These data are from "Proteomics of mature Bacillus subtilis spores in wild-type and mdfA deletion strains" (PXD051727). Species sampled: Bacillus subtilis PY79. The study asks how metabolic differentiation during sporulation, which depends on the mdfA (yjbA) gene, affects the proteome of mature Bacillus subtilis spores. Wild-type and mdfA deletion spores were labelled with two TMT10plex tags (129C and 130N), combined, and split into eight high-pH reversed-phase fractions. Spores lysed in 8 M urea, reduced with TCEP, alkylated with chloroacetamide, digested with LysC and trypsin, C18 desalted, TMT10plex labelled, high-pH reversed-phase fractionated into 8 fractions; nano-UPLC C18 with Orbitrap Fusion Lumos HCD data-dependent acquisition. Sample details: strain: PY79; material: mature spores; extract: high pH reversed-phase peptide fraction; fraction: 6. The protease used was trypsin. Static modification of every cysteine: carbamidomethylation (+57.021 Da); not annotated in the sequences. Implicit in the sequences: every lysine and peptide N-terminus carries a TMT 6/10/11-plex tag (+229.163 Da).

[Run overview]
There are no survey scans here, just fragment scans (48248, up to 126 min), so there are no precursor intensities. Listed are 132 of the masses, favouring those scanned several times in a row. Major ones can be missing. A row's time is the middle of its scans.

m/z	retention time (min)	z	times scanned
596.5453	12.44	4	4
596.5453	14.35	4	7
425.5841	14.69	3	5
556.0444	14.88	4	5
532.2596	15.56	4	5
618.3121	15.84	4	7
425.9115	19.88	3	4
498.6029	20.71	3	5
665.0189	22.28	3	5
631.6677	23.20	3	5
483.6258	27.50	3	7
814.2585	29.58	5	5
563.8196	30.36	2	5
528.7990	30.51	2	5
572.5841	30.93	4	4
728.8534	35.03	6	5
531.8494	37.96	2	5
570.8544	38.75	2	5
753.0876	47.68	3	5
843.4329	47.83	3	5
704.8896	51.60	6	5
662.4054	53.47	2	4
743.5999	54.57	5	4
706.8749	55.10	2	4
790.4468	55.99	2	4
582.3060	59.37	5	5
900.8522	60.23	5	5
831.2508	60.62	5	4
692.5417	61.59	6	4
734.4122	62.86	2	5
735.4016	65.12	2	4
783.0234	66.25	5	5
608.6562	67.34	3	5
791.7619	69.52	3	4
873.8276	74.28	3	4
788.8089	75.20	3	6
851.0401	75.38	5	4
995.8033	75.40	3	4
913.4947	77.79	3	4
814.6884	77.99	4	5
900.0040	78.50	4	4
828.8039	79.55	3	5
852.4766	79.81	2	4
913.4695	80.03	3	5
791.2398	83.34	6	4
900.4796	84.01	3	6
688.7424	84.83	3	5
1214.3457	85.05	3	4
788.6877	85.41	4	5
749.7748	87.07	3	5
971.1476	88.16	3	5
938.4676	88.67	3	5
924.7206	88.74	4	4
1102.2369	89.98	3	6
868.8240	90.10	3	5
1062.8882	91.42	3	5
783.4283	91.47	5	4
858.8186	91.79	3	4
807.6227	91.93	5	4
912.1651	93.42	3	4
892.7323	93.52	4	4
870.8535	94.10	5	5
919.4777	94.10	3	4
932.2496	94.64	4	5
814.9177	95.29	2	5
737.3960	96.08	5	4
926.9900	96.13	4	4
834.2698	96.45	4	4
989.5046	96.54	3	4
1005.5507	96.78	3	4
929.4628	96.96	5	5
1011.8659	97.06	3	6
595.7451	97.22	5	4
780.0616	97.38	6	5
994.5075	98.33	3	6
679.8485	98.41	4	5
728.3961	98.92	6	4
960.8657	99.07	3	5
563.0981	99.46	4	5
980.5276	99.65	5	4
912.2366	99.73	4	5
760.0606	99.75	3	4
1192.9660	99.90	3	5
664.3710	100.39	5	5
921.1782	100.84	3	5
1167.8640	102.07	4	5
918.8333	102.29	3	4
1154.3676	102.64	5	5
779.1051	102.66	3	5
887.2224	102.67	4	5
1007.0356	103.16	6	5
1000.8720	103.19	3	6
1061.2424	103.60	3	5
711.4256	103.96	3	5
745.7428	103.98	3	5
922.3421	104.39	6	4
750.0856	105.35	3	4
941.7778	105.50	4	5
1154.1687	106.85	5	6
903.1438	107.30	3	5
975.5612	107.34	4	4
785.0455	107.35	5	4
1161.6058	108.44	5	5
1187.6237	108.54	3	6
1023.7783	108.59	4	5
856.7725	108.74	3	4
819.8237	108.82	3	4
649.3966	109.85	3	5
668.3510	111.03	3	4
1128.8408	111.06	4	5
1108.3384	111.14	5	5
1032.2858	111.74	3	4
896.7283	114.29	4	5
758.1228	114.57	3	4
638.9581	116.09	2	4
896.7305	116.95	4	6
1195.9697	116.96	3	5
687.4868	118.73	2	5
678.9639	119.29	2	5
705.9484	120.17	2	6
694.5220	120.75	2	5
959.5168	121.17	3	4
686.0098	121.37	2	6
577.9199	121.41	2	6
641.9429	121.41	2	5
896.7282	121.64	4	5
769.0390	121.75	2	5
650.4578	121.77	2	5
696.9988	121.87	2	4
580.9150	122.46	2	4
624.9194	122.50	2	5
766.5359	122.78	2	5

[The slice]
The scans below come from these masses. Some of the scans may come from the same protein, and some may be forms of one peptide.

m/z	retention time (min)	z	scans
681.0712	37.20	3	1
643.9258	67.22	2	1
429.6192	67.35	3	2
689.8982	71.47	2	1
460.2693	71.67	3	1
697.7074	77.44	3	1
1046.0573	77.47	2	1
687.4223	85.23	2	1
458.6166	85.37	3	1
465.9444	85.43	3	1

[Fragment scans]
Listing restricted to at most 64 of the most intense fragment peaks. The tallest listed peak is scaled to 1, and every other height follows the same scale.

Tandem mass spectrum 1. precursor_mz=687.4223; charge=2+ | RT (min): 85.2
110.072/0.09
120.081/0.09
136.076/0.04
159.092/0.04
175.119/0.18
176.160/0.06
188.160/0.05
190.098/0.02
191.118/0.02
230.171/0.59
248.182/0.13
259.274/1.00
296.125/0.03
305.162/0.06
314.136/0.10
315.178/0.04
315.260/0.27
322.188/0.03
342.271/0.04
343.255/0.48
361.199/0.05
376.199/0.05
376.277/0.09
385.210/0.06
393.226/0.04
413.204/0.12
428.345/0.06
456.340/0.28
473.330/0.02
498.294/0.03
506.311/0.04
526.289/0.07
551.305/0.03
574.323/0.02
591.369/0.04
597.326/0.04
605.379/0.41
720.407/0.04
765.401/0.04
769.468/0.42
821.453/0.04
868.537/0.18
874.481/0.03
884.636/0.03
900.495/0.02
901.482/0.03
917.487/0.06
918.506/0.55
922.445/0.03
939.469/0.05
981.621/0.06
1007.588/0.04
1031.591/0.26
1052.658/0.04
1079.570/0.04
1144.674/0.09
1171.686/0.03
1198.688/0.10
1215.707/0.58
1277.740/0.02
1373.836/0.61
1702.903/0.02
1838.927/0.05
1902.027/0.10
Proposed peptide: IIPTDVIAFR
Confidence: tentative, 50%
Not ruled out: IIPTDVLAFR - tentative, 50%
Mass alone cannot separate the I and L versions.
From: Surfactin synthase subunit 2 (srfAB, Q04747)
Annotation, taking the likeliest candidate: y1 at 175.119, y2 at 322.188, y3 at 393.226, y4 at 506.311, y5 at 605.379, y6 at 720.407, y7 at 821.453, y8 at 918.506, y9 at 1031.591, b1 at 343.255, b2 at 456.340, b5 at 769.468, b6 at 868.537, b7 at 981.621, b8 at 1052.658, y2-NH3 at 305.162, y3-NH3 at 376.199, y8-H2O at 900.495, y8-NH3 at 901.482, a1 at 315.260, a2 at 428.345, p at 1373.836, internal PTD-H2O at 296.125, internal PTD at 314.136, internal PTDV at 413.204, internal PTDVI at 526.289, internal PTDVIA at 597.326, imm F at 120.081, tag ion at 230.171

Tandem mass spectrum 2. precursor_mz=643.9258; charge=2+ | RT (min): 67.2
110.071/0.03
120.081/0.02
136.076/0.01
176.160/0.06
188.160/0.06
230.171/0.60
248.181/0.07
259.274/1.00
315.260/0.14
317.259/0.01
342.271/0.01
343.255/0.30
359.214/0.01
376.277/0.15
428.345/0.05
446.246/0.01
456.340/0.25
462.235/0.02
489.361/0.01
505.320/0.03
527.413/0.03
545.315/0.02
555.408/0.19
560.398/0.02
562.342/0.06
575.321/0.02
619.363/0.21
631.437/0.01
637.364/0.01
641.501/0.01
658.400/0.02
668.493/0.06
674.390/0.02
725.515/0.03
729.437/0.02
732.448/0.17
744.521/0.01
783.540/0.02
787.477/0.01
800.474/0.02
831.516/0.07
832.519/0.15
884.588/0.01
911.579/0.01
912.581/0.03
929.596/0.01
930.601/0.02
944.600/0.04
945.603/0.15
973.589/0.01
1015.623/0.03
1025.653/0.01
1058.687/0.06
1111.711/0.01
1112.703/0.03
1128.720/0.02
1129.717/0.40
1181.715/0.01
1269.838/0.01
Proposed peptide: LIVLGGEK
Confidence: firm, 99%
From: Surfactin synthase subunit 2 (srfAB, Q04747)
Annotation: y1 at 376.277, y2 at 505.320, y3 at 562.342, y4 at 619.363, y5 at 732.448, y6 at 831.516, y7 at 944.600, b1 at 343.255, b2 at 456.340, b3 at 555.408, b4 at 668.493, b5 at 725.515, b7 at 911.579, y3-NH3 at 545.315, a1 at 315.260, a2 at 428.345, a3 at 527.413, tag ion at 230.171

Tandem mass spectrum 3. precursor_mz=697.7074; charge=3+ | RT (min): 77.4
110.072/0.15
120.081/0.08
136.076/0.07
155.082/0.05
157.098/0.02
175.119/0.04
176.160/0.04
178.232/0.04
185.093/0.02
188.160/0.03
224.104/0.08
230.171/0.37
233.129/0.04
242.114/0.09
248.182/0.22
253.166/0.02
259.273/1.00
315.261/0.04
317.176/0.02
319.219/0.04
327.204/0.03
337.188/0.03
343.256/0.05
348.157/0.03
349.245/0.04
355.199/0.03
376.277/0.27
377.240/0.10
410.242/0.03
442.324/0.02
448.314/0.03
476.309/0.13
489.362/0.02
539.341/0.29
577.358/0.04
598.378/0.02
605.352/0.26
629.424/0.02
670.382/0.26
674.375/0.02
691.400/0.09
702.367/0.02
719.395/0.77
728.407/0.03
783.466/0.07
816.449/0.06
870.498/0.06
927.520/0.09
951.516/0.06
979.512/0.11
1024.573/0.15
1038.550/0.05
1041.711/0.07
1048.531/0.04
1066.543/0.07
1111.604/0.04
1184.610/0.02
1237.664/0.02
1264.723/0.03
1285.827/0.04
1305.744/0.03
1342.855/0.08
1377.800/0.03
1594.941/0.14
Proposed peptide: FVENPYSPGSLMYK with an M+1 precursor
Confidence: firm, 99%
From: Surfactin synthase subunit 2 (srfAB, Q04747)
Annotation: y1 at 376.277, y2 at 539.341, y3 at 670.382, y4 at 783.466, y5 at 870.498, y6 at 927.520, y7 at 1024.573, y8 at 1111.604, b1 at 377.240, b2 at 476.309, b3 at 605.352, b4 at 719.395, b5 at 816.449, b6 at 979.512, b7 at 1066.543, b4-NH3 at 702.367, b7-H2O at 1048.531, a1 at 349.245, a2 at 448.314, a3 at 577.358, a4 at 691.400, a6 at 951.516, a7 at 1038.550, internal PG at 155.082, internal SP-CO at 157.098, internal SP at 185.093, internal SPG-H2O at 224.104, internal SPG at 242.114, internal PYS at 348.157, internal PGSL at 355.199, imm F at 120.081, imm Y at 136.076, tag ion at 230.171

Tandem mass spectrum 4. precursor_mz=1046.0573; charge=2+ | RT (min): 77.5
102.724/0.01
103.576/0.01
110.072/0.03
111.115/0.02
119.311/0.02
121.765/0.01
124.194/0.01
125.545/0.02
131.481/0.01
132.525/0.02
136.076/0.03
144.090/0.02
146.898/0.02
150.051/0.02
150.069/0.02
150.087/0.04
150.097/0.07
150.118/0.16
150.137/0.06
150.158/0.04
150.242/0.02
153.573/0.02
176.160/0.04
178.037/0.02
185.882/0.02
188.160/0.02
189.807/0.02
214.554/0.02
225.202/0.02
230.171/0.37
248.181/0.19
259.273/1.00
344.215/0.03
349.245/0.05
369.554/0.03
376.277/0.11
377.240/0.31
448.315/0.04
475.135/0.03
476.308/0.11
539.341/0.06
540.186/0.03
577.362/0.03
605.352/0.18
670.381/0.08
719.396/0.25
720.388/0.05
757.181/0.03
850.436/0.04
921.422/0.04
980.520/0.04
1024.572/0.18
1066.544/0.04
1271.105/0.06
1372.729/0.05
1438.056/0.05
Proposed peptide: FVENPYSPGSLMYK with an M+1 precursor
Confidence: firm, 99%
From: Surfactin synthase subunit 2 (srfAB, Q04747)
Annotation: y1 at 376.277, y2 at 539.341, y3 at 670.381, y7 at 1024.572, b1 at 377.240, b2 at 476.308, b3 at 605.352, b4 at 719.396, b7 at 1066.544, a1 at 349.245, a2 at 448.315, a3 at 577.362, imm Y at 136.076, tag ion at 230.171

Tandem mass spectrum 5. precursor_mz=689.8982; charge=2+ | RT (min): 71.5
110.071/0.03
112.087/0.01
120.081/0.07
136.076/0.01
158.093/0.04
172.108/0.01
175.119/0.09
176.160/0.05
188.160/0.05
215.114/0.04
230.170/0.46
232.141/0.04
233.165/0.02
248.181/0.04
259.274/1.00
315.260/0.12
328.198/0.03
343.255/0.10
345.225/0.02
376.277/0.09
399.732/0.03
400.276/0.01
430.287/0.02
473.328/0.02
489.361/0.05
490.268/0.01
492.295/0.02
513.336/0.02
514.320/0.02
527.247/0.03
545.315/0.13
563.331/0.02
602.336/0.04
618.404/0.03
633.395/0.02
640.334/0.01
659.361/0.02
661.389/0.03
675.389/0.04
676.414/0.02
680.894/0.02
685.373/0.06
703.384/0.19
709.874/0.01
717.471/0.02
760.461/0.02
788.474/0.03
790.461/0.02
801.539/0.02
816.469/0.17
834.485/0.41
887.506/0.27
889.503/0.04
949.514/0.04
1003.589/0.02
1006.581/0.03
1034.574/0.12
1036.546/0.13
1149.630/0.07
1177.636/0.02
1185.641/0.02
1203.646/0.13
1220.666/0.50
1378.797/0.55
Proposed peptide: LSDGTLAFIGR
Confidence: firm, 99%
From: Surfactin synthase subunit 2 (srfAB, Q04747)
Annotation: y1 at 175.119, y2 at 232.141, y3 at 345.225, y4 at 492.295, y5 at 563.331, y6 at 676.414, y8 at 834.485, y9 at 949.514, y10 at 1036.546, b1 at 343.255, b2 at 430.287, b3 at 545.315, b4 at 602.336, b5 at 703.384, b6 at 816.469, b7 at 887.506, b8 at 1034.574, y1-NH3 at 158.093, y2-NH3 at 215.114, y3-NH3 at 328.198, b5-H2O at 685.373, a1 at 315.260, a5 at 675.389, a6 at 788.474, a8 at 1006.581, p-H2O^2 at 680.894, p at 1378.797, imm R-NH3 at 112.087, imm F at 120.081, tag ion at 230.170
Probably mixed in: IGNFVEIK/2 at m/z 689.43, with y1 at 376.277, b2 at 400.276, y2 at 489.361, b3 at 514.320, y3 at 618.404, b4 at 661.389, y4 at 717.471, b5 at 760.461, b6 at 889.503

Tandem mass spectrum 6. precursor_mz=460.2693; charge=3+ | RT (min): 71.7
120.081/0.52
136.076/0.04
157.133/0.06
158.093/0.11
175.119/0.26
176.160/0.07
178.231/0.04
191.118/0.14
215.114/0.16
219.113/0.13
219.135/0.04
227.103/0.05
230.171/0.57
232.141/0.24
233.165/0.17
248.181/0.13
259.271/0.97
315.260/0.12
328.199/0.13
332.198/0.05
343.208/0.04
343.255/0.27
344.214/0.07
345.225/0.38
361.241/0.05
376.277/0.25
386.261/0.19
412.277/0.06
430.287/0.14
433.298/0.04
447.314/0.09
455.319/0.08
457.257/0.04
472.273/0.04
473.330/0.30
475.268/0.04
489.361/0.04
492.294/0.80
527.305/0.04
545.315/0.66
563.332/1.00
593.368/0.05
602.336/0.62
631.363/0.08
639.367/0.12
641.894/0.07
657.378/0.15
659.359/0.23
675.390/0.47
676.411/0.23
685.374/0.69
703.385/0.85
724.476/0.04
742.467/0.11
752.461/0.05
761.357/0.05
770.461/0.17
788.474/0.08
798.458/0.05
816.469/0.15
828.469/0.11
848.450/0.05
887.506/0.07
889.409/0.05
The same neutral mass as scan 5, at another charge and at about the same time. Shared peaks include that scan's b6, b7, y1, y2, y3, y4, y5 and y6.
Proposed peptide: LSDGTLAFIGR
Confidence: firm, 99%
From: Surfactin synthase subunit 2 (srfAB, Q04747)
Annotation: y1 at 175.119, y2 at 232.141, y3 at 345.225, y4 at 492.294, y5 at 563.332, y6 at 676.411, b1 at 343.255, b2 at 430.287, b3 at 545.315, b4 at 602.336, b5 at 703.385, b6 at 816.469, b7 at 887.506, y1-NH3 at 158.093, y2-NH3 at 215.114, y3-NH3 at 328.199, b2-H2O at 412.277, b3-H2O at 527.305, b5-H2O at 685.374, b6-H2O at 798.458, a1 at 315.260, a5 at 675.390, a6 at 788.474, internal AF-CO at 191.118, internal AF at 219.113, internal LAF at 332.198, imm F at 120.081, tag ion at 230.171

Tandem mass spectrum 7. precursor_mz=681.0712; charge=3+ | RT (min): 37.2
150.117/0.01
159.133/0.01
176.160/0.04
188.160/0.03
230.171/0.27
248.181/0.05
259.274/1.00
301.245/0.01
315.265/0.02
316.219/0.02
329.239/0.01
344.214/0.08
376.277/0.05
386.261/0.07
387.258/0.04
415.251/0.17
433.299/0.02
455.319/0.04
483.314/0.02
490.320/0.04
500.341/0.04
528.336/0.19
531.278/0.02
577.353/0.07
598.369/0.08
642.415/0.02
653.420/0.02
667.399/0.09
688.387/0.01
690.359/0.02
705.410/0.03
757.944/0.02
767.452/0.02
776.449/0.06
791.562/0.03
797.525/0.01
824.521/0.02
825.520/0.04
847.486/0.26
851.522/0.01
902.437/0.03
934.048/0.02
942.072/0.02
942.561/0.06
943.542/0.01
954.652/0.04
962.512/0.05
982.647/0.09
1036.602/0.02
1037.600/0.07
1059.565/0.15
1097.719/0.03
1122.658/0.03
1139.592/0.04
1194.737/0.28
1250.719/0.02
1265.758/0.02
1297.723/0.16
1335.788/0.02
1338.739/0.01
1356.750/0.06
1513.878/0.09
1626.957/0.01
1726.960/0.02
Proposed peptide: NALPKPN[Deamidated]AAQSGGK
Confidence: firm, 99%
From: Surfactin synthase subunit 2 (srfAB, Q04747)
Annotation: y1 at 376.277, y2 at 433.299, y3 at 490.320, y4 at 577.353, y5 at 705.410, y6 at 776.449, y7 at 847.486, y8 at 962.512, y9 at 1059.565, y11 at 1513.878, y12 at 1626.957, b1 at 344.214, b2 at 415.251, b3 at 528.336, b5 at 982.647, b7 at 1194.737, b8 at 1265.758, y5-NH3 at 688.387, b5-NH3^2 at 483.314, b11-H2O^2 at 767.452, a1 at 316.219, a2 at 387.258, a3 at 500.341, a5 at 954.652, internal PK at 455.319, internal PKPN[Deamidated] at 667.399, tag ion at 230.171

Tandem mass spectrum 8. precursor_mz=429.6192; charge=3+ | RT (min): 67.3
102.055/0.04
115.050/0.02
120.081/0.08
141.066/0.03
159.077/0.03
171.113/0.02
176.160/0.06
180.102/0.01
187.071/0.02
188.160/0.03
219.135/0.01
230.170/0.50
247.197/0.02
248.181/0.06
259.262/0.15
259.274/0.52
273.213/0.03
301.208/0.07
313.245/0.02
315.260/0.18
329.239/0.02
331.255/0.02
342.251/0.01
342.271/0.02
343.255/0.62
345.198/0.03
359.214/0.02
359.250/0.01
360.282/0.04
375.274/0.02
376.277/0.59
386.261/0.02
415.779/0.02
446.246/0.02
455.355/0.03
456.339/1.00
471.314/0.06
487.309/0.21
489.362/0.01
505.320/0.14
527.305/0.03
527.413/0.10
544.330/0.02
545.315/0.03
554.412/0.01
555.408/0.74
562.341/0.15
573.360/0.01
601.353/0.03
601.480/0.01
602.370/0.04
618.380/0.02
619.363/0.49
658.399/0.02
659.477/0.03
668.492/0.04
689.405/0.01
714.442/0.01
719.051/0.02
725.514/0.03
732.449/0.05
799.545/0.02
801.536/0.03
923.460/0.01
The same neutral mass as scan 2, in a different charge state and at about the same time. The peaks in common include scan 2's b3, b4, b5, y1, y2, y3, y4 and y5.
Proposed peptide: LIVLGGEK
Confidence: firm, 99%
From: Surfactin synthase subunit 2 (srfAB, Q04747)
Annotation: y1 at 376.277, y2 at 505.320, y3 at 562.341, y4 at 619.363, y5 at 732.449, b1 at 343.255, b2 at 456.339, b3 at 555.408, b4 at 668.492, b5 at 725.514, y1-NH3 at 359.250, y2-H2O at 487.309, y3-H2O at 544.330, y3-NH3 at 545.315, y4-H2O at 601.353, y5-H2O at 714.442, a1 at 315.260, a3 at 527.413, internal GG at 115.050, internal GE-CO at 159.077, internal LG at 171.113, internal GE at 187.071, imm E at 102.055, tag ion at 230.170

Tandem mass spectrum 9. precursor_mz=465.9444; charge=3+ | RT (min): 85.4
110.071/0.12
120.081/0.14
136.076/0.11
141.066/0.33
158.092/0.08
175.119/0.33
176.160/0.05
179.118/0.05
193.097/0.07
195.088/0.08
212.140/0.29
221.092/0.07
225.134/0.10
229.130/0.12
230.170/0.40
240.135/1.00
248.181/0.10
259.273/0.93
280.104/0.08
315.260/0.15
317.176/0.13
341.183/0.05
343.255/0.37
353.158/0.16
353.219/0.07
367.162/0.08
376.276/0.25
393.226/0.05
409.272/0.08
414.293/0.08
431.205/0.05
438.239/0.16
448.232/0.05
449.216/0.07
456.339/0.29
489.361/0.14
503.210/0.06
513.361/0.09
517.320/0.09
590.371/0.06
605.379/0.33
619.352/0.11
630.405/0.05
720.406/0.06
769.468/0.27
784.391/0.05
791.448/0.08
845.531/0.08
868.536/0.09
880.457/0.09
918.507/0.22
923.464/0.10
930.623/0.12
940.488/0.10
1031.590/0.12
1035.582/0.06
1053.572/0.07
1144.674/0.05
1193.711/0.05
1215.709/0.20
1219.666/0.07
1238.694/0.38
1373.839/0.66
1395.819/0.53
Proposed peptide: IIPTDVIAFR and a sodium ion in place of a proton (+21.982 Da), position not fixed by the fragments
Confidence: tentative, 45%
Not ruled out: IIPTDVLAFR, carrying a sodium ion in place of a proton (+21.982 Da) at an undetermined site - tentative, 45%
Mass alone cannot separate the I and L versions.
From: Surfactin synthase subunit 2 (srfAB, Q04747)
Annotation, taking the likeliest candidate: y1 at 175.119, y3 at 393.226, y5 at 605.379, y8 at 940.488, y9 at 1053.572, b1 at 343.255, b2 at 456.339, b5 at 791.448, y1-NH3 at 158.092, y8-NH3 at 923.464, a1 at 315.260, p at 1395.819, imm F at 120.081, tag ion at 230.170

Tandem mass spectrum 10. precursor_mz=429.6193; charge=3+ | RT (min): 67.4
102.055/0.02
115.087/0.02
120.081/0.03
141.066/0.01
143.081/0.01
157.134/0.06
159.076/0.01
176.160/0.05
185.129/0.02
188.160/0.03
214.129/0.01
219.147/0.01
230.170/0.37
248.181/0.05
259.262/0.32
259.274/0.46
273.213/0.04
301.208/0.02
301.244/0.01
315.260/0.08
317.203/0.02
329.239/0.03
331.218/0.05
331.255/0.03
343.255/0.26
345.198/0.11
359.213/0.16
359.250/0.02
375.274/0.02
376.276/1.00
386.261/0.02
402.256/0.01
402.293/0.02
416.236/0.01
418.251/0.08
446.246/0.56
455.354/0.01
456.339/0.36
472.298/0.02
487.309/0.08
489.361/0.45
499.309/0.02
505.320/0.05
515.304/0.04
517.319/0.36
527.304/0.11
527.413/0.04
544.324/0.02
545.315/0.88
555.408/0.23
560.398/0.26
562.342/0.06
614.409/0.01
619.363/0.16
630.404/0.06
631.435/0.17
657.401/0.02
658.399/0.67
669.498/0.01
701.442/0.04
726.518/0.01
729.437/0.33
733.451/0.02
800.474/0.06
The same precursor as scan 8 and at about the same time. Recurring here: scan 8's b1, b2, b3, y1, y2, y3 and y4.
Proposed peptide: LIVLGGEK
Confidence: firm, 99%
From: Surfactin synthase subunit 2 (srfAB, Q04747)
Annotation: y1 at 376.276, y2 at 505.320, y3 at 562.342, y4 at 619.363, b1 at 343.255, b2 at 456.339, b3 at 555.408, y1-NH3 at 359.250, y2-H2O at 487.309, y3-NH3 at 545.315, a1 at 315.260, a3 at 527.413, imm E at 102.055, tag ion at 230.170

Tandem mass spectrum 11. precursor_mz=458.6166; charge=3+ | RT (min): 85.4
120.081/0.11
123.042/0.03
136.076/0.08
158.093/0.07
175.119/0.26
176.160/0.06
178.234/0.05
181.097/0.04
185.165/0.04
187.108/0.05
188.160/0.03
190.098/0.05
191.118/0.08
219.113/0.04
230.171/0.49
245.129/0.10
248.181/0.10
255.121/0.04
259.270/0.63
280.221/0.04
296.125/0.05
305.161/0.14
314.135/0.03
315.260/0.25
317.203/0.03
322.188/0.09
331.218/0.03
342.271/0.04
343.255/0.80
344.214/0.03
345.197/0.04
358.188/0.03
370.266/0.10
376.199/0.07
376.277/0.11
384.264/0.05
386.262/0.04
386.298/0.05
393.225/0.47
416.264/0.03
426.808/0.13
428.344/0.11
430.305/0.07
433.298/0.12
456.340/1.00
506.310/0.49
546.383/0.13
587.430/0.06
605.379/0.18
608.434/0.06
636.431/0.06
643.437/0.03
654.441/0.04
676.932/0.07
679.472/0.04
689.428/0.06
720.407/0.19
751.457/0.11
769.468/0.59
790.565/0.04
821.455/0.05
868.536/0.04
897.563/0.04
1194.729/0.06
Proposed peptide: IIPTDVIAFR
Confidence: tentative, 50%
Not ruled out: IIPTDVLAFR - tentative, 50%
Mass alone cannot separate the I and L versions.
From: Surfactin synthase subunit 2 (srfAB, Q04747)
Annotation, taking the likeliest candidate: y1 at 175.119, y2 at 322.188, y3 at 393.225, y4 at 506.310, y5 at 605.379, y6 at 720.407, y7 at 821.455, b1 at 343.255, b2 at 456.340, b4 at 654.441, b5 at 769.468, b6 at 868.536, y1-NH3 at 158.093, y2-NH3 at 305.161, y3-NH3 at 376.199, b4-H2O at 636.431, b5-H2O at 751.457, a1 at 315.260, a2 at 428.344, internal AF-CO at 191.118, internal AF at 219.113, internal PTD-H2O at 296.125, internal PTD at 314.135, imm F at 120.081, tag ion at 230.171

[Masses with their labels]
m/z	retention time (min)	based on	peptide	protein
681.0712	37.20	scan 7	NALPKPN[Deamidated]AAQSGGK	srfAB
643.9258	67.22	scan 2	LIVLGGEK	srfAB
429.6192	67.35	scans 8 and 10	LIVLGGEK	srfAB
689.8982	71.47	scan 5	LSDGTLAFIGR	srfAB
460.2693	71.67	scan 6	LSDGTLAFIGR	srfAB
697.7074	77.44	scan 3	FVENPYSPGSLMYK with an M+1 precursor	srfAB
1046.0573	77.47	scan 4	FVENPYSPGSLMYK with an M+1 precursor	srfAB
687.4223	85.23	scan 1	IIPTDVIAFR (I or L uncertain)	srfAB
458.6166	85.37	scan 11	IIPTDVIAFR (I or L uncertain)	srfAB
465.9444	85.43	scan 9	IIPTDVIAFR + a sodium ion in place of a proton (+21.982 Da) (site open) (I or L uncertain)	srfAB

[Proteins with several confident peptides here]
- Scans 1, 2, 3, 4, 5, 6, 7, 8, 9, 10 and 11: 5 peptides of Surfactin synthase subunit 2 (srfAB, Q04747). These scans cover residues 1759-1776, 1865-1878, 1886-1896 and 1988-2001 of its 3583 residues.